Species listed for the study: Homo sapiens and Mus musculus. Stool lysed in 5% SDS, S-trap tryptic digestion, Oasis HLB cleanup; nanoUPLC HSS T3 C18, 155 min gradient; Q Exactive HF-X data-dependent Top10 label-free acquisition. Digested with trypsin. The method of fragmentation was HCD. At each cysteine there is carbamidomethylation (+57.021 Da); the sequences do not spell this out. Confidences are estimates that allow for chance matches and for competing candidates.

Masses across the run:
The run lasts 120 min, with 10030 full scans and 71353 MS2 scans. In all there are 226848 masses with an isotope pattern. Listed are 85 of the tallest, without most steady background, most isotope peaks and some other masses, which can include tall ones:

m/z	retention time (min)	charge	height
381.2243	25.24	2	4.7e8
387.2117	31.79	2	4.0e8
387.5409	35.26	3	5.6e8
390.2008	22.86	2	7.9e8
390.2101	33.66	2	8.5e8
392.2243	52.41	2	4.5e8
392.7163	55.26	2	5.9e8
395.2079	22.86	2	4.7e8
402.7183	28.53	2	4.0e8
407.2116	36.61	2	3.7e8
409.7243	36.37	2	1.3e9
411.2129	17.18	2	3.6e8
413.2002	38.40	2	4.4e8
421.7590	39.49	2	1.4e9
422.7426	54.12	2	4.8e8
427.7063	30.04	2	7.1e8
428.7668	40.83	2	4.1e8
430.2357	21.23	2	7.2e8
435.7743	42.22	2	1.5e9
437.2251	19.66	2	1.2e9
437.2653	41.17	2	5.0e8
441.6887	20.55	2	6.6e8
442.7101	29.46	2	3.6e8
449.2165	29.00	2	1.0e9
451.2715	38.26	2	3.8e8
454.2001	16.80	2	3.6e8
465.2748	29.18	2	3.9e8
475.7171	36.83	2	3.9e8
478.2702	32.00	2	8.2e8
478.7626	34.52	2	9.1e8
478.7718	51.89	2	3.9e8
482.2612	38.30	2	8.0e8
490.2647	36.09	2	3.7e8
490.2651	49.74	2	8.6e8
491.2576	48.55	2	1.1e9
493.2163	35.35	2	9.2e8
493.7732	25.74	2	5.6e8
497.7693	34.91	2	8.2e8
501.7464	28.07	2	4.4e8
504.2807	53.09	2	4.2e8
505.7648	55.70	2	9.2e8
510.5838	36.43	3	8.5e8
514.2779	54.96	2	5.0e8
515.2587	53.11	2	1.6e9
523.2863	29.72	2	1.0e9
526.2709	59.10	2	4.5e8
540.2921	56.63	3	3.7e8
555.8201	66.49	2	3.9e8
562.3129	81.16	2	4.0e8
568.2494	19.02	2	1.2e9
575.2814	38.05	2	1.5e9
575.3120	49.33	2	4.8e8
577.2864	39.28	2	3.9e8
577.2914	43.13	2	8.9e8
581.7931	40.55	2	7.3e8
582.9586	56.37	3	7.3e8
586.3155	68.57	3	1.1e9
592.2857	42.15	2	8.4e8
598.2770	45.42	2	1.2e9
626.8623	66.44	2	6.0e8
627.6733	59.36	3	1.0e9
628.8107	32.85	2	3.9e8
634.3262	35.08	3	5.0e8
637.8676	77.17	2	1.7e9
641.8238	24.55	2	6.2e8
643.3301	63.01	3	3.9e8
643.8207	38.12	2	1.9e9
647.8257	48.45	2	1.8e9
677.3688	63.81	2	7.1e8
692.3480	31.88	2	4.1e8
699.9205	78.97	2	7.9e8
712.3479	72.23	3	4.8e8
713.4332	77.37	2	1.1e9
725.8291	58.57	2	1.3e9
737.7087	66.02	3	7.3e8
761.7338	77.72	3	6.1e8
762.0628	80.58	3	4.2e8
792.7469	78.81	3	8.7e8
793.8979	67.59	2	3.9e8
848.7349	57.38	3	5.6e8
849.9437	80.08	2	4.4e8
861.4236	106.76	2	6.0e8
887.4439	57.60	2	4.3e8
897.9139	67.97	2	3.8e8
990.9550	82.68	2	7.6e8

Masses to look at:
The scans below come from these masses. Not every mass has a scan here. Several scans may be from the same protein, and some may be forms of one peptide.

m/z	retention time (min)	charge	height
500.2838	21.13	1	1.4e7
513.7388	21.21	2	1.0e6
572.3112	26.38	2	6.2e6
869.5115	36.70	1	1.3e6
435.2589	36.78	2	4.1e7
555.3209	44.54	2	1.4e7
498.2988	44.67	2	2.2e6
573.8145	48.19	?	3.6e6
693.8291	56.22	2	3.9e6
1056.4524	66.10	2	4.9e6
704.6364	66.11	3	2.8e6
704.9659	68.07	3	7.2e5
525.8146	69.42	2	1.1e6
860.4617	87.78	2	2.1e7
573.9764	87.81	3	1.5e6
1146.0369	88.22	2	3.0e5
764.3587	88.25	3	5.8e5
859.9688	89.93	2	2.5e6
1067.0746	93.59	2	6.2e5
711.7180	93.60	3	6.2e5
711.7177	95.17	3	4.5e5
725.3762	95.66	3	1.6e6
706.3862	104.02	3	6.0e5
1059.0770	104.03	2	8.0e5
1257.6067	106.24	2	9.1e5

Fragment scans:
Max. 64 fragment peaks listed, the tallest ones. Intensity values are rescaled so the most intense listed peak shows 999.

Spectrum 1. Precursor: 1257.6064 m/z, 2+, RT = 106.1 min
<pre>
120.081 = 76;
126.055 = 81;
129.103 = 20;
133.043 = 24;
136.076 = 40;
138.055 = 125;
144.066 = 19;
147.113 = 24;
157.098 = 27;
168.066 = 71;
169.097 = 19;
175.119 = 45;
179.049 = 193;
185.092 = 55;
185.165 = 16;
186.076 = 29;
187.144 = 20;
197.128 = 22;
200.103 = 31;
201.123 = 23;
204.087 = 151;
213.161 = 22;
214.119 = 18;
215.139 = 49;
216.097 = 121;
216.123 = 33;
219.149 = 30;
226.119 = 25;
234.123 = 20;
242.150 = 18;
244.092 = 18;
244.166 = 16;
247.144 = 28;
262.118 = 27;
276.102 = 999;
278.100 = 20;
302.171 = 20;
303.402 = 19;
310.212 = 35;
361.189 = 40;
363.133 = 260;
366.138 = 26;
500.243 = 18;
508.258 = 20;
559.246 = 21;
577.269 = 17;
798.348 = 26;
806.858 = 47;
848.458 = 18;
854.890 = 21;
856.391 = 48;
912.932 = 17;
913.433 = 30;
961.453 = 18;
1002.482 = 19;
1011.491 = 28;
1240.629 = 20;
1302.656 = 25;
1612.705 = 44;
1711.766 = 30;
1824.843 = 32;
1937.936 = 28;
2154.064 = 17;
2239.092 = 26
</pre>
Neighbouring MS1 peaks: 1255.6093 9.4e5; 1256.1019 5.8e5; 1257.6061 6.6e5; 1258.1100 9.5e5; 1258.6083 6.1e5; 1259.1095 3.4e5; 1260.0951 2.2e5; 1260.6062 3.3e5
Annotated peaks: y1+ +C at 179.049; y2+ +P at 276.102; y3+ +S at 363.133; y5+ +TL at 577.269; y11+ at 1302.656; b2+ +VF at 247.144; b3+ +N at 361.189; b4+ +F at 508.258; b13+ at 1612.705; b13++ at 806.858; b14+ +V at 1711.766; b14++ at 856.391; b15+ +L at 1824.843; b15++ at 912.932; b16+ +L at 1937.936; b19+ +TLS at 2239.092; y5-H2O+ at 559.246; b13-NH3++ at 798.348; b17-NH3++ at 1011.491; a2+ at 219.149; internal SP-CO at 157.098; internal SP at 185.092; internal VL-CO at 185.165; internal LT-CO at 187.144; internal LT-H2O at 197.128; internal TV at 201.123; internal VL at 213.161; internal LT at 215.139; internal SQ at 216.097; internal FN-CO at 234.123; internal FN at 262.118; internal TLS at 302.171; internal VRED at 500.243; Imm-F at 120.081; Imm-C(cam) at 133.043; b15++ isotope at 913.433
Rank 1: VFNFCSQETVREDVLLTLSPC
Match confidence: firm
Source protein: Pancreatic triacylglycerol lipase (Pnlip, Q6P8U6, Mus musculus)

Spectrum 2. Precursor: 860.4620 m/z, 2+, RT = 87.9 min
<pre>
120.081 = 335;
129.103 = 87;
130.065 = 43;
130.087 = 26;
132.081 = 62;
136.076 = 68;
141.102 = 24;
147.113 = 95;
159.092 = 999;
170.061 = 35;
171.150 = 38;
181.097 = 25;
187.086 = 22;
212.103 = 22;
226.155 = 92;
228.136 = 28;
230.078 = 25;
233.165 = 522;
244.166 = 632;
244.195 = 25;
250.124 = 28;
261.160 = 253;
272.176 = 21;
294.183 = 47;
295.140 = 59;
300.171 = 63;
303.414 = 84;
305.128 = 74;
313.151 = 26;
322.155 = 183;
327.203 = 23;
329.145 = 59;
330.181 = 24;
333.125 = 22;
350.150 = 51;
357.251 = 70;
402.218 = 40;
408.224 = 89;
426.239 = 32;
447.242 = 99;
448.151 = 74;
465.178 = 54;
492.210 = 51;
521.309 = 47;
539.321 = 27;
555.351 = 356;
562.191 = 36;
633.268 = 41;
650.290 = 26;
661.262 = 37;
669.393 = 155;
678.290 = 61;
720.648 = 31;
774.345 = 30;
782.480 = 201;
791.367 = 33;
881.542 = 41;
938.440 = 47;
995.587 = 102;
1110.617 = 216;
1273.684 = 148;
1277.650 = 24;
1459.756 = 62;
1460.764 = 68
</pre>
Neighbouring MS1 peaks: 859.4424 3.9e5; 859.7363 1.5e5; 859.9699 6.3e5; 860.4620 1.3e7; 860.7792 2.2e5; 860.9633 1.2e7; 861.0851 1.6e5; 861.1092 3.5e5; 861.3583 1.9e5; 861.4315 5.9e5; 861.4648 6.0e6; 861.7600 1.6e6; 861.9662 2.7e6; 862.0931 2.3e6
Annotated peaks: y1+ +K at 147.113; y2+ +P at 244.166; y3+ +L at 357.251; y5+ +PT at 555.351; y6+ +N at 669.393; y7+ +I at 782.480; y8+ +V at 881.542; y9+ +N at 995.587; y10+ +N[+0.9840] at 1110.617; y11+ +Y at 1273.684; y12+ +W at 1459.756; b2+ +FI at 261.160; b3+ +W at 447.242; b7+ at 938.440; y1-H2O+ at 129.103; y1-NH3+ at 130.087; y2-H2O+ at 226.155; a2+ at 233.165; internal NP at 212.103; internal IN at 228.136; internal N[+0.9840]N at 230.078; internal IW-CO at 272.176; internal NPT-H2O at 295.140; internal IW at 300.171; internal NPT at 313.151; internal WY-CO at 322.155; internal NVI at 327.203; internal N[+0.9840]NV at 329.145; internal WY at 350.150; internal WYN[+0.9840] at 465.178; internal YN[+0.9840]NV at 492.210; Imm-F at 120.081; Imm-Y at 136.076; Imm-W at 159.092; y12+ isotope at 1460.764
Rank 1: FIWYN[+0.9840]NVINPTLPK
Match confidence: firm
Source protein: Pancreatic triacylglycerol lipase (Pnlip, Q6P8U6, Mus musculus)

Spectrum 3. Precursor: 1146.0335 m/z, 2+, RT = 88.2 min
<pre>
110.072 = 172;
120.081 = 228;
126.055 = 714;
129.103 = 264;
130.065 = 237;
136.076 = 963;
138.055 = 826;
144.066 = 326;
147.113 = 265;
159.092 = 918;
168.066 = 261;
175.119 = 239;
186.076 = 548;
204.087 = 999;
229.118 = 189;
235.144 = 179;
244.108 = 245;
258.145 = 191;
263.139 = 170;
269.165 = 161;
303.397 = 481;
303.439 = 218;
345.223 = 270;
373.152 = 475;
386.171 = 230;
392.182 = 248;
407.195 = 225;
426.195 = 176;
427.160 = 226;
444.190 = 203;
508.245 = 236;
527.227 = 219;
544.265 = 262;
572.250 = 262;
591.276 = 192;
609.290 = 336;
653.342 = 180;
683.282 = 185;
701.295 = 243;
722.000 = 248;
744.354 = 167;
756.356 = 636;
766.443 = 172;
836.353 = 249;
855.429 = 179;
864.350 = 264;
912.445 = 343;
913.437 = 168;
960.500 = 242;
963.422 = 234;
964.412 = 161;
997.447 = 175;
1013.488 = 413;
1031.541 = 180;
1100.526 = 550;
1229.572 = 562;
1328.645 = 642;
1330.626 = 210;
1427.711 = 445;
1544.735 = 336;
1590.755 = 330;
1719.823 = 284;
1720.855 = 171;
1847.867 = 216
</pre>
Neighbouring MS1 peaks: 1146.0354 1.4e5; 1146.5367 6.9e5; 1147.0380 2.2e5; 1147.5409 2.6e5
Annotated peaks: y1+ +K at 147.113; y3+ +ME at 407.195; y4+ +T at 508.245; y5+ +T at 609.290; y6+ +F at 756.356; y7+ +V at 855.429; y8+ +G at 912.445; y9+ +T at 1013.488; y10+ +S at 1100.526; y11+ +E at 1229.572; y12+ +V at 1328.645; y13+ +V at 1427.711; y14+ +Y at 1590.755; y15+ +E at 1719.823; y17+ +GA at 1847.867; b2+ +WG at 244.108; b3+ +E at 373.152; b4+ +A at 444.190; b6+ +GA at 572.250; b7+ +E at 701.295; b8+ +Y at 864.350; b9+ +V at 963.422; y1-H2O+ at 129.103; y2-H2O+ at 258.145; y5-H2O+ at 591.276; b7-H2O+ at 683.282; a8+ at 836.353; internal VE at 229.118; internal YV-CO at 235.144; internal YV at 263.139; internal EYV at 392.182; Imm-F at 120.081; Imm-Y at 136.076; Imm-W at 159.092
Rank 1: WGEAGAEYVVESTGVFTTMEK
Match confidence: firm
Source protein: Glyceraldehyde-3-phosphate dehydrogenase (Gapdh, P16858, Mus musculus)

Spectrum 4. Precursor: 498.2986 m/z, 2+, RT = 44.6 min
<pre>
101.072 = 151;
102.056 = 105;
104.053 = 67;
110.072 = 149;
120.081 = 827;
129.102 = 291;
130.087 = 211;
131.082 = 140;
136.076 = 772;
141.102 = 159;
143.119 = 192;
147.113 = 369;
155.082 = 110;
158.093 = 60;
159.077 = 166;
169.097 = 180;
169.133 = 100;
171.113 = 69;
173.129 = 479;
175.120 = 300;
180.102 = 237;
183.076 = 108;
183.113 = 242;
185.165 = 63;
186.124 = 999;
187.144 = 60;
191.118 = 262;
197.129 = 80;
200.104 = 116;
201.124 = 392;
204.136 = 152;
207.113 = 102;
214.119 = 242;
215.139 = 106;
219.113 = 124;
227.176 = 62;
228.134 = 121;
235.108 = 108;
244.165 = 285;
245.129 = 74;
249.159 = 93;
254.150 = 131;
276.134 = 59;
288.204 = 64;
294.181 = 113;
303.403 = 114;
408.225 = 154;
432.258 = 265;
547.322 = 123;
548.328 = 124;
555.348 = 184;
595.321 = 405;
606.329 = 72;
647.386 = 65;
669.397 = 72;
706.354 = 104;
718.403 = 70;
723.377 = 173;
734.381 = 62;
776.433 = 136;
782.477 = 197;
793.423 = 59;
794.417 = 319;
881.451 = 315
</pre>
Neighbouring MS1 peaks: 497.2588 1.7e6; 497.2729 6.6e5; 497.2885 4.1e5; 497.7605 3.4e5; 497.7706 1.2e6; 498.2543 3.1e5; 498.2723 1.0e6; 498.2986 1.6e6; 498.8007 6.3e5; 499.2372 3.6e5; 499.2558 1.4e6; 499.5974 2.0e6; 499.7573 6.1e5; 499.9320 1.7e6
Against scan 2, the neutral mass is about 724.33 Da lighter. Recurring here: scan 2's y1+, y2+, y5+, y6+ and y7+. Moved by the same mass: that scan's b7+ to 214.119 (b2+ here).
Annotated peaks: y1+ +K at 147.113; y2+ +P at 244.165; y5+ +PTL at 555.348; y6+ +N at 669.397; y7+ +I at 782.477; b2+ +NV at 214.119; y1-H2O+ at 129.102; y1-NH3+ at 130.087; a2+ at 186.124
Rank 1: NVINPTLPK
Match confidence: firm
Source protein: Pancreatic triacylglycerol lipase (Pnlip, Q6P8U6, Mus musculus) (or a close relative)

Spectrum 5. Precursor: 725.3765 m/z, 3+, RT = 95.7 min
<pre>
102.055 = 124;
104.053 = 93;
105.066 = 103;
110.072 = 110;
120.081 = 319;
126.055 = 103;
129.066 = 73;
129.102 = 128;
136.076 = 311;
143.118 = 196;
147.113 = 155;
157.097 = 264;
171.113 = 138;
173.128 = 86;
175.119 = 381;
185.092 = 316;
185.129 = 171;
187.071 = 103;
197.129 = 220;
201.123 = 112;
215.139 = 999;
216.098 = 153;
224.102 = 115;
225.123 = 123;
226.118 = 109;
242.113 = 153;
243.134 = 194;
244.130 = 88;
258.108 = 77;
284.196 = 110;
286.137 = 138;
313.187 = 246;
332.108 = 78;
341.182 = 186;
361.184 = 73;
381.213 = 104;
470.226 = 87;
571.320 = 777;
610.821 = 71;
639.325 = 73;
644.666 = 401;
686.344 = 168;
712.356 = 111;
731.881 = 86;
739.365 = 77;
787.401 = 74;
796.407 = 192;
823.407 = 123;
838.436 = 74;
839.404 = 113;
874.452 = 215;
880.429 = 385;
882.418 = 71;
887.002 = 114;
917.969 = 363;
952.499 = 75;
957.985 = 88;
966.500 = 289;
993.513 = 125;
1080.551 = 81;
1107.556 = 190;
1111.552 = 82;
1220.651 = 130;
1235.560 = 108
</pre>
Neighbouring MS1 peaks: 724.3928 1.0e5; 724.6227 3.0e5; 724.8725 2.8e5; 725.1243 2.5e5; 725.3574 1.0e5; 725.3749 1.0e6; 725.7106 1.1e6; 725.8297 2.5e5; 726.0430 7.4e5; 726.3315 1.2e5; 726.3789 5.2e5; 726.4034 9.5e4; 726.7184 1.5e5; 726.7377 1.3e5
Annotated peaks: y1+ +R at 175.119; y3+ +AD at 361.184; y5+ +PL at 571.320; y6+ +D at 686.344; y7+ +H at 823.407; y8+ +G at 880.429; y9+ +L at 993.513; y10+ +N at 1107.556; y11+ +L at 1220.651; y11++ at 610.821; y13++ +EL at 731.881; y14++ +E at 796.407; y16++ +GV at 874.452; y17++ +S at 917.969; y18++ +P at 966.500; y18+++ at 644.666; b2+ +EL at 243.134; b7+ at 712.356; y14-H2O++ at 787.401; y18-NH3++ at 957.985; b2-H2O+ at 225.123; a1+ at 102.055; a2+ at 215.139; internal GV-CO at 129.102; internal LG-CO at 143.118; internal GV at 157.097; internal LG at 171.113; internal PS at 185.092; internal LA at 185.129; internal AD at 187.071; internal PSG-H2O at 224.102; internal SGV-H2O at 226.118; internal PSG at 242.113; internal SGV at 244.130; internal PSGV at 341.182; internal PSGVE at 470.226; Imm-H at 110.072
Rank 1: ELPSGVEELLNLGHDPLADR
Match confidence: firm
Source protein: Major vault protein (Mvp, Q9EQK5, Mus musculus)

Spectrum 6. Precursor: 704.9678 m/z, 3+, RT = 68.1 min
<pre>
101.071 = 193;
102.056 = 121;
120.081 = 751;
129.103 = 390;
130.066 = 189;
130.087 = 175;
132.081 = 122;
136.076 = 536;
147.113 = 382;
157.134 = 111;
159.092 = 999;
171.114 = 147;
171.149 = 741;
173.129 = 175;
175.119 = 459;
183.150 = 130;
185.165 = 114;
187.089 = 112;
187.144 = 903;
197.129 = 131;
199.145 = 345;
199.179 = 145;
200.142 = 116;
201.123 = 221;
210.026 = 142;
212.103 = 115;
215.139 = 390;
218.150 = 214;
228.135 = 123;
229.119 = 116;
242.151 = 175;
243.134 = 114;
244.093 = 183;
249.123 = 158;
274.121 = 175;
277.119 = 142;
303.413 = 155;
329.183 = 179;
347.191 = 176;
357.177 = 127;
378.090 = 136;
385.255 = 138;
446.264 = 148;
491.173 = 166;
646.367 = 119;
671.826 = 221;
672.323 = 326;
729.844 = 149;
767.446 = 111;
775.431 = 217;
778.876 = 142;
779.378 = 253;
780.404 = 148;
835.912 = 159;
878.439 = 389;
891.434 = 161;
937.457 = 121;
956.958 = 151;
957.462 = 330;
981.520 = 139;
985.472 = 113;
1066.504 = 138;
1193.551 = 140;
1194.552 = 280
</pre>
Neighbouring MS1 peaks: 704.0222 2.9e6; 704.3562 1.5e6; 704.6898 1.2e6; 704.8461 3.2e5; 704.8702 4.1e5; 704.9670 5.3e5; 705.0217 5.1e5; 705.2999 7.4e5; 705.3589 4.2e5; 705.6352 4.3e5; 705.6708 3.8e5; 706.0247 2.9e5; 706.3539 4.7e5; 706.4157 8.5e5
Annotated peaks: y1+ +K at 147.113; y2+ +A at 218.150; y3+ +E at 347.191; y4+ +V at 446.264; y8+ at 878.439; b3+ +CCG at 378.090; b4+ +L at 491.173; y1-H2O+ at 129.103; y1-NH3+ at 130.087; y2-NH3+ at 201.123; y3-H2O+ at 329.183; internal N[+0.9840]GA at 244.093; Imm-E at 102.056; Imm-F at 120.081; Imm-W at 159.092
Rank 1: CCGLEN[+0.9840]GAADWGNNFVEAK
Match confidence: fair
Alternatives: CCGLENGAADWGNNFVEAK picked at isotope +1, speculative
Deamidation and a 13C precursor both add about 1 Da.
Source protein: Tetraspanin-8 (Tspan8, Q8R3G9, Mus musculus), if the peptide is right

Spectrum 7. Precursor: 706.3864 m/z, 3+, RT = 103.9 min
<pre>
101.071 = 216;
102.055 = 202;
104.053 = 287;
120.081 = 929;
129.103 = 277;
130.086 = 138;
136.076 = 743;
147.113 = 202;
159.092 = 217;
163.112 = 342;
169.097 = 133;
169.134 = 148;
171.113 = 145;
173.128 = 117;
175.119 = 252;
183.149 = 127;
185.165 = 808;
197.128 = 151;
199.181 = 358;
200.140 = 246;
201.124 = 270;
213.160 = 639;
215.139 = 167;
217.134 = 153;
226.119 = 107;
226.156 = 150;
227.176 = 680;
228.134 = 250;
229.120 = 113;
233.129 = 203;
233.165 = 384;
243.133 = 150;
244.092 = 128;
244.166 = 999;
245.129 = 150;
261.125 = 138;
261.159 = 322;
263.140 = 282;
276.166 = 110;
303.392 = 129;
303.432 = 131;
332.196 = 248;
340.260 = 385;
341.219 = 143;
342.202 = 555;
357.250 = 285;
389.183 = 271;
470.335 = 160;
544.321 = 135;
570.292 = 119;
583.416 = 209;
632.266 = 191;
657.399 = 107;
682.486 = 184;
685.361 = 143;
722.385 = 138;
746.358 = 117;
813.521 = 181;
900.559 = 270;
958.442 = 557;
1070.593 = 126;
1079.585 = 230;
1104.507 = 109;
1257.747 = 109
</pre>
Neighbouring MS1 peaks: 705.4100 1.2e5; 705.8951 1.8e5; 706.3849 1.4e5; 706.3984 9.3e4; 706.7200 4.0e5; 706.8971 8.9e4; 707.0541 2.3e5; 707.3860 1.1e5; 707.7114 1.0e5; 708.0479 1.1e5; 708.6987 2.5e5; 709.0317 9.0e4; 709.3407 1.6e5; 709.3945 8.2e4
Annotated peaks: y1+ +K at 147.113; y2+ +P at 244.166; y3+ +L at 357.250; y4+ +L at 470.335; y5+ +I at 583.416; y6+ +V at 682.486; y7+ +M at 813.521; y8+ +S at 900.559; b2+ +VL at 213.160; b3+ +E at 342.202; b5+ +MP at 570.292; b10+ at 1104.507; y1-H2O+ at 129.103; y1-NH3+ at 130.086; y2-H2O+ at 226.156; b9-NH3+ at 958.442; a2+ at 185.165; internal GGE at 244.092; internal ILL at 340.260; internal PYQ at 389.183; internal PYQGGE at 632.266; Imm-Q at 101.071; Imm-E at 102.055; Imm-M at 104.053; Imm-Y at 136.076
Rank 1: VLEMPYQGGELSMVILLPK
Match confidence: firm
Source protein: Leukocyte elastase inhibitor A (Serpinb1a, Q9D154, Mus musculus)

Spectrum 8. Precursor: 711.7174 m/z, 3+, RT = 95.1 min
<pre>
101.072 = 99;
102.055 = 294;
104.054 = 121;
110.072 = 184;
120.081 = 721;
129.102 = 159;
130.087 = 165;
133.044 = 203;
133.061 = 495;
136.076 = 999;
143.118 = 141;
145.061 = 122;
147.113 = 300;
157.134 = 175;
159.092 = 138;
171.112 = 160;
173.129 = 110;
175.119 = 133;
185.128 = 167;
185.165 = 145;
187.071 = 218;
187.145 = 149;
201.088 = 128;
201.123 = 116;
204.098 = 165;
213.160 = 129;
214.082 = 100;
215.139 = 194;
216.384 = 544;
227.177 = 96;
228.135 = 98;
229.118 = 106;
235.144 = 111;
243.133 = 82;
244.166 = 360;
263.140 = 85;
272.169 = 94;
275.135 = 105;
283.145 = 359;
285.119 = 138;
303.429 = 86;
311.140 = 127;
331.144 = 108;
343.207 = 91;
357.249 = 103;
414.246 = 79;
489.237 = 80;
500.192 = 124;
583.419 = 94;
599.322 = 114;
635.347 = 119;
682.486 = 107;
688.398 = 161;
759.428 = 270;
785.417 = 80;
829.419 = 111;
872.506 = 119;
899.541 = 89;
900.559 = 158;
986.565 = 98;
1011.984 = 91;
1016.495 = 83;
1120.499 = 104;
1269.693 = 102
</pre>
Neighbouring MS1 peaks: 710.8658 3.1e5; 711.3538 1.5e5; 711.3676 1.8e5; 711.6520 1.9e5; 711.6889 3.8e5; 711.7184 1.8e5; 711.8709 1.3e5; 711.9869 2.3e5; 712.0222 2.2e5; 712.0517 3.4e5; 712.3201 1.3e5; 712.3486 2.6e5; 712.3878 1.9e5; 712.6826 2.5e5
Relative to scan 7, this peptide measures about 15.99 Da heavier. Shared peaks include that scan's b2+, y1+, y2+, y3+, y5+, y6+ and y8+. Moved by the same mass: scan 7's b10+ to 1120.499.
Annotated peaks: y1+ +K at 147.113; y2+ +P at 244.166; y3+ +L at 357.249; y5+ +IL at 583.419; y6+ +V at 682.486; y8+ +SM at 900.559; b2+ +VL at 213.160; b4+ +EM[+15.9949] at 489.237; b10+ at 1120.499; y1-H2O+ at 129.102; y1-NH3+ at 130.087; a2+ at 185.165; Imm-Q at 101.072; Imm-E at 102.055; Imm-M at 104.054; Imm-Y at 136.076
Rank 1: VLEM[+15.9949]PYQGGELSMVILLPK
Match confidence: firm
Source protein: Leukocyte elastase inhibitor A (Serpinb1a, Q9D154, Mus musculus)

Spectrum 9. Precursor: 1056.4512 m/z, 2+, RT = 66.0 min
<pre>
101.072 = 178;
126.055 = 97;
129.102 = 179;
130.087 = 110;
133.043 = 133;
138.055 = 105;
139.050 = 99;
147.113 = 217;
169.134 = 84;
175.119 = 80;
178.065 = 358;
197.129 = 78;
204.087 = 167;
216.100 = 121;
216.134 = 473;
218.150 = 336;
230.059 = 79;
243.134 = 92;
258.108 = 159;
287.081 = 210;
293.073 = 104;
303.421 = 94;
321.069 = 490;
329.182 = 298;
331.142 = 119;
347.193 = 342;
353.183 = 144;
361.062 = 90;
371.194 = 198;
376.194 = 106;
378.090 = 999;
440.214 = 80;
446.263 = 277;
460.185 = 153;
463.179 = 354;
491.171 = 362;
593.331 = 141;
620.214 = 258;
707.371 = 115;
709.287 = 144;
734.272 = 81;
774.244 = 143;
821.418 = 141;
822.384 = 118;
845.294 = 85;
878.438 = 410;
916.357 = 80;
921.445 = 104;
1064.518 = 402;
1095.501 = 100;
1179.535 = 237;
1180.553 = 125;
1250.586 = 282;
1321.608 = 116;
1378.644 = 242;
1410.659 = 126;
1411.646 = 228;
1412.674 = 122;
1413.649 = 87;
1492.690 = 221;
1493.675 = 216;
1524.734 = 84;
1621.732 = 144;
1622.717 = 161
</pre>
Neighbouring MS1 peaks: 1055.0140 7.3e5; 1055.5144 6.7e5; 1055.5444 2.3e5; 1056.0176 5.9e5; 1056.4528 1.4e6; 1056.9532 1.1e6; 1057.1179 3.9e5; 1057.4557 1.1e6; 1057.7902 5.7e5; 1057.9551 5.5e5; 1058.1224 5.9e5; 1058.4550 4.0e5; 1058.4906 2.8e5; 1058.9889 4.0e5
Annotated peaks: y1+ +K at 147.113; y2+ +A at 218.150; y3+ +E at 347.193; y4+ +V at 446.263; y5+ +F at 593.331; y6+ +N at 707.371; y7+ +N at 821.418; y8+ +G at 878.438; y9+ +W at 1064.518; y10+ +D at 1179.535; y11+ +A at 1250.586; y12+ +A at 1321.608; y13+ +G at 1378.644; y14+ +N at 1492.690; y15+ +E at 1621.732; b2+ +CC at 321.069; b3+ +G at 378.090; b4+ +L at 491.171; b5+ +E at 620.214; y1-H2O+ at 129.102; y1-NH3+ at 130.087; y3-H2O+ at 329.182; b8-NH3+ at 845.294; a1+ at 133.043; a2+ at 293.073; a4+ at 463.179; internal AAD at 258.108; internal CGL at 331.142; internal CGLE at 460.185
Rank 1: CCGLENGAADWGNNFVEAK
Match confidence: firm
Source protein: Tetraspanin-8 (Tspan8, Q8R3G9, Mus musculus)
Likely co-fragmented peptide: ELQSQISDTSVVLSMDNSR/2 at m/z 1055.01, with y1+ at 175.119; b2+ at 243.134; b3+ at 371.194; y3+ at 376.194; y7+ at 822.384; y8+ at 921.445; y13+ at 1410.659

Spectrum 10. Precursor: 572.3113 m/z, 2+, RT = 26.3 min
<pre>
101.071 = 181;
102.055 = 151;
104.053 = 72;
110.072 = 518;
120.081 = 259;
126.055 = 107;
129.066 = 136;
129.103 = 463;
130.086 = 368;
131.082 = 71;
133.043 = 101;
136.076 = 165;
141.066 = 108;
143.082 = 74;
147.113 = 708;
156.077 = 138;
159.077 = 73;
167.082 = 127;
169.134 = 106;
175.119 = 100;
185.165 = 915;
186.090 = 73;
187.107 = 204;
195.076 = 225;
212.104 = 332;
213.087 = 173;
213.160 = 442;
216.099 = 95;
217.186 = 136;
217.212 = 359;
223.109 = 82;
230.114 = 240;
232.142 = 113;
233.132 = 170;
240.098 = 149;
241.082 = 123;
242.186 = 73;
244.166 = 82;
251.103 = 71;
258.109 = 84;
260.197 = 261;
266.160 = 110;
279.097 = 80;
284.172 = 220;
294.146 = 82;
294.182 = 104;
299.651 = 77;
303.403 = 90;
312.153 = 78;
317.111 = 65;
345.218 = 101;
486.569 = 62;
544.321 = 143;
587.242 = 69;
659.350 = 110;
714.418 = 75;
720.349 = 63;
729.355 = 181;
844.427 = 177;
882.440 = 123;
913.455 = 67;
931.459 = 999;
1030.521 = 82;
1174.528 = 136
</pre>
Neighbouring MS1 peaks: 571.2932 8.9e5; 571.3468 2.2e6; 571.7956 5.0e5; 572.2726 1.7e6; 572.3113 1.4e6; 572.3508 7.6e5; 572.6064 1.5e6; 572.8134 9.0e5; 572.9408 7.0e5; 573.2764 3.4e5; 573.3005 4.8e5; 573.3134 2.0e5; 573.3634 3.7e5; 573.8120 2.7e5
Annotated peaks: y1+ +R at 175.119; y2+ +G at 232.142; y5+ +AQL at 544.321; y6+ +D at 659.350; y8+ +GQ at 844.427; y9+ +S at 931.459; y10+ +V at 1030.521; b2+ +IV at 213.160; y9-H2O+ at 913.455; a2+ at 185.165; Imm-Q at 101.071
Rank 1: IVSGQDAQLGR
Match confidence: firm
Source protein: Serine protease 32 (Prss32, E9Q409, Mus musculus)

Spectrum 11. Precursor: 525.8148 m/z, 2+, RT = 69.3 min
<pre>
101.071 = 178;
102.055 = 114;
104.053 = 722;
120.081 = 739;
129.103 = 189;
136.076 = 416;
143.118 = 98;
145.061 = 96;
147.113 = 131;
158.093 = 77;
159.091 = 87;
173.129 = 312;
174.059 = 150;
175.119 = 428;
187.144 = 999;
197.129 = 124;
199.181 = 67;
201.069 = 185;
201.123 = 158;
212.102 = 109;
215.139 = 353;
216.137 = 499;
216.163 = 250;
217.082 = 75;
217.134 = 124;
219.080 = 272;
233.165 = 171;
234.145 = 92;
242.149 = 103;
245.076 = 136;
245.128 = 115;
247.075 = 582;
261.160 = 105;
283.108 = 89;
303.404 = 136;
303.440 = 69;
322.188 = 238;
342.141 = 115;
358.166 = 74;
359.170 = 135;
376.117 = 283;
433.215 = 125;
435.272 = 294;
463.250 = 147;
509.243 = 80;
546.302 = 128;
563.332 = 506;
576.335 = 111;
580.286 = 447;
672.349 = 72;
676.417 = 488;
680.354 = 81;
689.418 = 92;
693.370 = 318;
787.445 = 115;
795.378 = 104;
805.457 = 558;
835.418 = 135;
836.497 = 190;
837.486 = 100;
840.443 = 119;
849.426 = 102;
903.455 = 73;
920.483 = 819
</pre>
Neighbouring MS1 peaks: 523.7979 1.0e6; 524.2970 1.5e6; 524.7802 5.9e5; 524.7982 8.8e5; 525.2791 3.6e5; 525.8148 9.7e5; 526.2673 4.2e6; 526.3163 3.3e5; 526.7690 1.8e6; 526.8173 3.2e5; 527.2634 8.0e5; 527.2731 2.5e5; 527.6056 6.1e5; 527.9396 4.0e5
Annotated peaks: y1+ +K at 147.113; y2+ +S at 234.145; y5+ +GTA at 463.250; y6+ +L at 576.335; y7+ +L at 689.418; y8+ +F at 836.497; b2+ +TL at 215.139; y1-H2O+ at 129.103; y2-H2O+ at 216.137; b2-H2O+ at 197.129; a2+ at 187.144; Imm-F at 120.081
Rank 1: TLFLLGTASK
Match confidence: firm
Source protein: UDP-GlcNAc:betaGal beta-1,3-N-acetylglucosaminyltransferase 7 (B3gnt7, Q8K0J2, Mus musculus)
Likely co-fragmented peptide: MDELQLFR/2 at m/z 526.27, with y1+ at 175.119; b2+ at 247.075; y2+ at 322.188; b3+ at 376.117; y3+ at 435.272; y4+ at 563.332; y5+ at 676.417; y6+ at 805.457; y7+ at 920.483

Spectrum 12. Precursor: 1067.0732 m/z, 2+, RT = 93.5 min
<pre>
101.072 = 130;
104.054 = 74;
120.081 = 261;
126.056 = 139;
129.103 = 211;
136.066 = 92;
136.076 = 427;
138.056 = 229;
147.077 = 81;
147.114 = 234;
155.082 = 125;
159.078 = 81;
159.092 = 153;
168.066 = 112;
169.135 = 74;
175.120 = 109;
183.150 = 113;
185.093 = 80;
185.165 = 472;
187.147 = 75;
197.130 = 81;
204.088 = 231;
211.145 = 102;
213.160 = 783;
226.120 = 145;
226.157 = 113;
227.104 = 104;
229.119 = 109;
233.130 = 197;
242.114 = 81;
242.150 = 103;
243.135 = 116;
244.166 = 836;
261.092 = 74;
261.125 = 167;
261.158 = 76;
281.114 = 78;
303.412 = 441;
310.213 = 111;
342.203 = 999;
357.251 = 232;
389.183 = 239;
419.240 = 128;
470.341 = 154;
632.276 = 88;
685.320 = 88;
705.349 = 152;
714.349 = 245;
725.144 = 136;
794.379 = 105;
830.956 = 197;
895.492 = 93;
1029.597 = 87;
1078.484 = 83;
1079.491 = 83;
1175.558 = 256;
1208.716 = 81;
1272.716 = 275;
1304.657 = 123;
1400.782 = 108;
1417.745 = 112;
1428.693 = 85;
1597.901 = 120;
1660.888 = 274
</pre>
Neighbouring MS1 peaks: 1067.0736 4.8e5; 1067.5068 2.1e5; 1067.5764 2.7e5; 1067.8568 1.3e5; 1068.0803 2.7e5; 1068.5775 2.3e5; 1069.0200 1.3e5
The same neutral mass as scan 8, in a different charge state, but 2 min earlier. A modification may sit on another residue here, which would move the fragments between the two sites. Shared peaks include that scan's b2+, y1+, y2+ and y3+.
Annotated peaks: y1+ +K at 147.114; y2+ +P at 244.166; y3+ +L at 357.251; y4+ +L at 470.341; y12+ at 1272.716; y13+ +Q at 1400.782; y15+ +PY at 1660.888; y15++ at 830.956; b2+ +VL at 213.160; b3+ +E at 342.203; y1-H2O+ at 129.103; y2-H2O+ at 226.157; a2+ at 185.165; internal LP-CO at 183.150; internal LP at 211.145; internal PY-CO at 233.130; internal LE at 243.135; internal EM at 261.092; internal PY at 261.125; internal PYQ at 389.183; Imm-Q at 101.072; Imm-M at 104.054; Imm-Y at 136.076
Rank 1: VLEMPYQGGELSM[+15.9949]VILLPK
Match confidence: firm
Source protein: Leukocyte elastase inhibitor A (Serpinb1a, Q9D154, Mus musculus)

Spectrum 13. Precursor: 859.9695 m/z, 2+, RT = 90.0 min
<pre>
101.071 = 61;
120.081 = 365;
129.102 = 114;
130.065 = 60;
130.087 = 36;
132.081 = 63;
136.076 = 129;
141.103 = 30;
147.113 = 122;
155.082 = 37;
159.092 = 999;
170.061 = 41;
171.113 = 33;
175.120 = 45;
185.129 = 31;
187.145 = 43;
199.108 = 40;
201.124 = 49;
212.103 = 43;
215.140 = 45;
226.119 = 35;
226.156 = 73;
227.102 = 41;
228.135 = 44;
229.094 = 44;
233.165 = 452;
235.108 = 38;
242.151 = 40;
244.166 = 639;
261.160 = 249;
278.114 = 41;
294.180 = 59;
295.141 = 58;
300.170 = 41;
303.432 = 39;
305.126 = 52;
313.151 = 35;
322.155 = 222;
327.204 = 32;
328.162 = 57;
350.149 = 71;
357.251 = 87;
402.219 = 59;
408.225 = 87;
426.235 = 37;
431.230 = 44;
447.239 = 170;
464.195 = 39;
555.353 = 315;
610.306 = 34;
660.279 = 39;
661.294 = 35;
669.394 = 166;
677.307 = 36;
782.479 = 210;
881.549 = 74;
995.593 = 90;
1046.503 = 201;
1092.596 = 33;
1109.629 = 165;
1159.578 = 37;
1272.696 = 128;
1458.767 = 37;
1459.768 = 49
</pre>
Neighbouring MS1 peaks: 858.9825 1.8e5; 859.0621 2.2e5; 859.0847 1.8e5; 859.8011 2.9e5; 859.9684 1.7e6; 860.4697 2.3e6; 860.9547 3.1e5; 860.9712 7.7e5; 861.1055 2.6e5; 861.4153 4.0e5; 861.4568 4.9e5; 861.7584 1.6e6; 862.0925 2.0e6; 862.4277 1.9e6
Compared with scan 2, the neutral mass is about 0.98 Da lighter. Recurring here: that scan's y1+, y2+, y3+, y5+, y6+, y7+, y8+ and y9+. Shifted by that mass: that scan's y10+ to 1109.629, y11+ to 1272.696, y12+ to 1458.767.
Annotated peaks: y1+ +K at 147.113; y2+ +P at 244.166; y3+ +L at 357.251; y5+ +PT at 555.353; y6+ +N at 669.394; y7+ +I at 782.479; y8+ +V at 881.549; y9+ +N at 995.593; y10+ +N at 1109.629; y11+ +Y at 1272.696; y12+ +W at 1458.767; b2+ +FI at 261.160; b3+ +W at 447.239; b4+ +Y at 610.306; y1-H2O+ at 129.102; y1-NH3+ at 130.087; y2-H2O+ at 226.156; y10-NH3+ at 1092.596; a2+ at 233.165; internal PT-CO at 171.113; internal TL-CO at 187.145; internal PT at 199.108; internal NP at 212.103; internal TL at 215.140; internal IN at 228.135; internal NN at 229.094; internal YN at 278.114; internal NPT-H2O at 295.141; internal IW at 300.170; internal NPT at 313.151; internal WY-CO at 322.155; internal NVI at 327.204; internal NNV at 328.162; internal WY at 350.149; internal INPT at 426.235; internal WYN at 464.195; Imm-F at 120.081; Imm-Y at 136.076; Imm-W at 159.092; y12+ isotope at 1459.768
Rank 1: FIWYNNVINPTLPK
Match confidence: firm
Source protein: Pancreatic triacylglycerol lipase (Pnlip, Q6P8U6, Mus musculus)

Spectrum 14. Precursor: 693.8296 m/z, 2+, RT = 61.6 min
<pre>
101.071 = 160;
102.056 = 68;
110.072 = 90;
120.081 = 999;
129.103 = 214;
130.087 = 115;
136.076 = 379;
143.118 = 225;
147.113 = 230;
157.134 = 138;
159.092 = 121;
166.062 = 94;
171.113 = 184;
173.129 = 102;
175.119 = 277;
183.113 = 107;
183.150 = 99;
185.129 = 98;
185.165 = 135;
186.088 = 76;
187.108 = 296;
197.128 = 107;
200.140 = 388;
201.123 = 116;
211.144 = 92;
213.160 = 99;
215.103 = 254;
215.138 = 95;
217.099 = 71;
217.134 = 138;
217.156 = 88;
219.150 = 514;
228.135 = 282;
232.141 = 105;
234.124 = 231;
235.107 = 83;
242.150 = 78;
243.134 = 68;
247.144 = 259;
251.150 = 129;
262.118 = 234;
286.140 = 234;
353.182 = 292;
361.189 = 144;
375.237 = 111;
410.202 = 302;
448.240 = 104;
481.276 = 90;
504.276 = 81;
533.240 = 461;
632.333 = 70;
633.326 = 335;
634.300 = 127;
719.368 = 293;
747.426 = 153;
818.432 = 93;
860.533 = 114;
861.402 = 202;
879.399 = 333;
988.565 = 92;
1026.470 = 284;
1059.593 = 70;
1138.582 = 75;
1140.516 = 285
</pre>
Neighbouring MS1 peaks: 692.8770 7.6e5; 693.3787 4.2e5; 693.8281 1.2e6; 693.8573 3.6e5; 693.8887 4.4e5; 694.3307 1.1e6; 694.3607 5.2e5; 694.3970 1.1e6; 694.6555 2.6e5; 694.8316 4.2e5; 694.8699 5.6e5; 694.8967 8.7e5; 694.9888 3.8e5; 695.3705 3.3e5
Annotated peaks: y1+ +R at 175.119; y3+ +TV at 375.237; y4+ +E at 504.276; y5+ +Q at 632.333; y6+ +S at 719.368; y7+ +C at 879.399; y8+ +F at 1026.470; y9+ +N at 1140.516; b2+ +VF at 247.144; b3+ +N at 361.189; y7-H2O+ at 861.402; a2+ at 219.150; Imm-Q at 101.071; Imm-E at 102.056; Imm-F at 120.081
Rank 1: VFNFCSQETVR
Match confidence: firm
Source protein: Pancreatic triacylglycerol lipase (Pnlip, Q6P8U6, Mus musculus)

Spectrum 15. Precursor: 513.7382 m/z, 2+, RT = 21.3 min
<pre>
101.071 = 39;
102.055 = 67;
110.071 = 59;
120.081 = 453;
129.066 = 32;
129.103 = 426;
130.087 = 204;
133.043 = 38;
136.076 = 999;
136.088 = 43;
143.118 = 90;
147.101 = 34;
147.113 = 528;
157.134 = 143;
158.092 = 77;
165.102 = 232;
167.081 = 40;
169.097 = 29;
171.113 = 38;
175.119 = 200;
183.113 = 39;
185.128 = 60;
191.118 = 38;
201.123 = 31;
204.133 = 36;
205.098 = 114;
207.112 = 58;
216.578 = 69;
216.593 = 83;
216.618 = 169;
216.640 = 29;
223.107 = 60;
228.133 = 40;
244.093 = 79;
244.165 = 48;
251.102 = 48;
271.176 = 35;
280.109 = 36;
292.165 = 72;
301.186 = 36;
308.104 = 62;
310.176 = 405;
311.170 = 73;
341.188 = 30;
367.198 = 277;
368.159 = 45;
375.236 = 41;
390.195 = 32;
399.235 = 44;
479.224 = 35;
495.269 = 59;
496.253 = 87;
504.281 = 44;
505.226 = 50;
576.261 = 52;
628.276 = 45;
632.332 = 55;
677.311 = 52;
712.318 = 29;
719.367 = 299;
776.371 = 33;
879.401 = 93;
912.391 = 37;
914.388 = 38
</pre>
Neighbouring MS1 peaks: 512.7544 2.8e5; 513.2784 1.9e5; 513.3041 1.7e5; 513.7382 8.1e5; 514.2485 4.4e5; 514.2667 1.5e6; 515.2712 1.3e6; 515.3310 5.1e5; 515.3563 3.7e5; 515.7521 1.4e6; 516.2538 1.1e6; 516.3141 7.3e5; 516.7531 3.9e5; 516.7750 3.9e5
Against scan 14, this peptide measures about 360.18 Da lighter. The peaks in common include that scan's y1+, y3+, y4+, y5+, y6+ and y7+.
Annotated peaks: y1+ +R at 175.119; y3+ +TV at 375.236; y4+ +E at 504.281; y5+ +Q at 632.332; y6+ +S at 719.367; y7+ +C at 879.401; b2+ +FC at 308.104; y1-NH3+ at 158.092; a2+ at 280.109; precursor-NH3++ at 505.226; Imm-Q at 101.071; Imm-E at 102.055; Imm-F at 120.081; Imm-C(cam) at 133.043
Rank 1: FCSQETVR
Match confidence: firm
Source protein: Pancreatic triacylglycerol lipase (Pnlip, Q6P8U6, Mus musculus)

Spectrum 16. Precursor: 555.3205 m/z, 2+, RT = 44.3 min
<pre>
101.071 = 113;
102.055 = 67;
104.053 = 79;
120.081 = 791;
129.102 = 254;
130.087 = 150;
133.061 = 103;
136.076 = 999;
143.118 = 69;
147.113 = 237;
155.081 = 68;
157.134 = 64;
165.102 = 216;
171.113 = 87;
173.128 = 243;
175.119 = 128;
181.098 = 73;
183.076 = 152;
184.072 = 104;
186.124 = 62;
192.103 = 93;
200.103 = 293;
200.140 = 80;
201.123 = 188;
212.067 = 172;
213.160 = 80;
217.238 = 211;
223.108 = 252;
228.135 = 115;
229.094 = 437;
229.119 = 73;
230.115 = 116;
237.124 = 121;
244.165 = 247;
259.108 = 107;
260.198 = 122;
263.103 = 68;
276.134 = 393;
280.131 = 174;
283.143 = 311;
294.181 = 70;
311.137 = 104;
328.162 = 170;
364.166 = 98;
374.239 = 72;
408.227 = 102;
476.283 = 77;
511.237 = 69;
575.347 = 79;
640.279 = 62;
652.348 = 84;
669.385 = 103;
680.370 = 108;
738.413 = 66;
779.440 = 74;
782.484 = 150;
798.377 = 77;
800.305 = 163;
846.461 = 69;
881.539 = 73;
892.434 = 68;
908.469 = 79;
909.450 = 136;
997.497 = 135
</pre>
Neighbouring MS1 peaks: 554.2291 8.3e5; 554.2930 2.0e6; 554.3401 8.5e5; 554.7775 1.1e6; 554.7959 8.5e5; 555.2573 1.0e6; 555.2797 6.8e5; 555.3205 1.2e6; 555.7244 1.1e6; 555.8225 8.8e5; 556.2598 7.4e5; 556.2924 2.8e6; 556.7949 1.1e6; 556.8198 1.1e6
Compared with scan 4, this peptide measures about 114.04 Da heavier. Recurring here: that scan's y1+, y2+, y6+ and y7+. Moved by the same mass: scan 4's b2+ to 328.162 (b3+ here).
Annotated peaks: y1+ +K at 147.113; y2+ +P at 244.165; y6+ at 669.385; y7+ +I at 782.484; y8+ +V at 881.539; b2+ +NN at 229.094; b3+ +V at 328.162; b6+ +INP at 652.348; y1-H2O+ at 129.102; y1-NH3+ at 130.087; b2-NH3+ at 212.067; b3-NH3+ at 311.137
Rank 1: NNVINPTLPK
Match confidence: firm
Source protein: Pancreatic triacylglycerol lipase (Pnlip, Q6P8U6, Mus musculus) (or a close relative)

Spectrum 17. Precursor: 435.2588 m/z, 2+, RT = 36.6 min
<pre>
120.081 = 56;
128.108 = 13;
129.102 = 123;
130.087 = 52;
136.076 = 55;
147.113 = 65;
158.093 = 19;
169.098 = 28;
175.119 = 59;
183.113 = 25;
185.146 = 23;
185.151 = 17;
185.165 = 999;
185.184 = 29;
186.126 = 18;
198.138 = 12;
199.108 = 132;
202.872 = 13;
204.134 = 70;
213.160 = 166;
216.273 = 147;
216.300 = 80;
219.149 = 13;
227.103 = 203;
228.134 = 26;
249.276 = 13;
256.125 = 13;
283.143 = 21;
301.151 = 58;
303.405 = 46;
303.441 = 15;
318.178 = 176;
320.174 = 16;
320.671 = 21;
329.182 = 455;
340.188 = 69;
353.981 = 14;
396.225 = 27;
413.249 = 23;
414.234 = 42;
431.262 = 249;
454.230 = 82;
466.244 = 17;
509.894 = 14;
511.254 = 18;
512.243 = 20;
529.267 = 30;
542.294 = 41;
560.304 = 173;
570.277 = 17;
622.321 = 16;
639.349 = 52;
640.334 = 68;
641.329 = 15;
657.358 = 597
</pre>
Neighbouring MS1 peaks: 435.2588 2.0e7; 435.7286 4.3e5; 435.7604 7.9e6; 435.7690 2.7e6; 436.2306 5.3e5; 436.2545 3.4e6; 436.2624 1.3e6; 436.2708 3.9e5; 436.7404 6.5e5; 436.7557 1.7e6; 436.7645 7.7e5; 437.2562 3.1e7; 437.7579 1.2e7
Annotated peaks: y1+ +K at 147.113; y2+ +G at 204.134; y3+ +N at 318.178; y4+ +L at 431.262; y5+ +E at 560.304; y6+ +P at 657.358; y6++ at 329.182; b2+ +VI at 213.160; y1-H2O+ at 129.102; y1-NH3+ at 130.087; y2-H2O+ at 186.126; y3-NH3+ at 301.151; y4-H2O+ at 413.249; y4-NH3+ at 414.234; y5-H2O+ at 542.294; y6-H2O+ at 639.349; y6-NH3+ at 640.334; y6-H2O++ at 320.174; y6-NH3++ at 320.671; a2+ at 185.165; internal PE-CO at 199.108; internal PE at 227.103; internal LN at 228.134; internal IPE at 340.188; internal PELN at 454.230; internal PELNG at 511.254
Rank 1: VIPELNGK
Match confidence: good
Alternatives: VLPELNGK, speculative
Mass alone cannot separate the I and L versions.
Source protein: Glyceraldehyde-3-phosphate dehydrogenase (Gapdh, P16858, Mus musculus)

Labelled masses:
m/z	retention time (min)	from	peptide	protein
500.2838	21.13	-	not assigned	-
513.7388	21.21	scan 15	FCSQETVR	Pnlip
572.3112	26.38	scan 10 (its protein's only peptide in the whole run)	IVSGQDAQLGR	Prss32 (rests on one peptide)
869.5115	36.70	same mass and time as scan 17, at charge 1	VIPELNGK	Gapdh
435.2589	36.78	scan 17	VIPELNGK	Gapdh
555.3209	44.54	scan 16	NNVINPTLPK	Pnlip (or a close relative)
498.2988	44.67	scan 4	NVINPTLPK	Pnlip (or a close relative)
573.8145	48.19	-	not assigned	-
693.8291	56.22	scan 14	VFNFCSQETVR	Pnlip
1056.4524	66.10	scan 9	CCGLENGAADWGNNFVEAK	Tspan8
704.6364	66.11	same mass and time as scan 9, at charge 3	CCGLENGAADWGNNFVEAK	Tspan8
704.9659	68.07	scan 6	CCGLEN[+0.9840]GAADWGNNFVEAK (uncertain)	Tspan8, if the peptide is right
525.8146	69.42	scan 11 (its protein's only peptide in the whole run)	TLFLLGTASK	B3gnt7 (rests on one peptide)
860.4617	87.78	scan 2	FIWYN[+0.9840]NVINPTLPK	Pnlip
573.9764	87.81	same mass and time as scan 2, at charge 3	FIWYN[+0.9840]NVINPTLPK	Pnlip
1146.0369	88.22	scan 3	WGEAGAEYVVESTGVFTTMEK	Gapdh
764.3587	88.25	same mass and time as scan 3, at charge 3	WGEAGAEYVVESTGVFTTMEK	Gapdh
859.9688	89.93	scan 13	FIWYNNVINPTLPK	Pnlip
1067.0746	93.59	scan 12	VLEMPYQGGELSM[+15.9949]VILLPK	Serpinb1a
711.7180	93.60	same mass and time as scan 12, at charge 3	VLEMPYQGGELSM[+15.9949]VILLPK	Serpinb1a
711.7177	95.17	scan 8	VLEM[+15.9949]PYQGGELSMVILLPK	Serpinb1a
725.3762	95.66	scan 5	ELPSGVEELLNLGHDPLADR	Mvp
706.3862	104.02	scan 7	VLEMPYQGGELSMVILLPK	Serpinb1a
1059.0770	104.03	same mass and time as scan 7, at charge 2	VLEMPYQGGELSMVILLPK	Serpinb1a
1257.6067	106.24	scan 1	VFNFCSQETVREDVLLTLSPC	Pnlip

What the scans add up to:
- Scans 1, 2, 4, 13, 14, 15 and 16: 6 peptides of Pancreatic triacylglycerol lipase (Pnlip, Q6P8U6, Mus musculus). These scans cover residues 417-430 and 445-465 of its 465 residues. 2 of the peptides could also come from a close relative.
- Scans 3 and 17: 2 peptides of Glyceraldehyde-3-phosphate dehydrogenase (Gapdh, P16858, Mus musculus). These scans cover residues 85-105 and 218-225 of its 333 residues.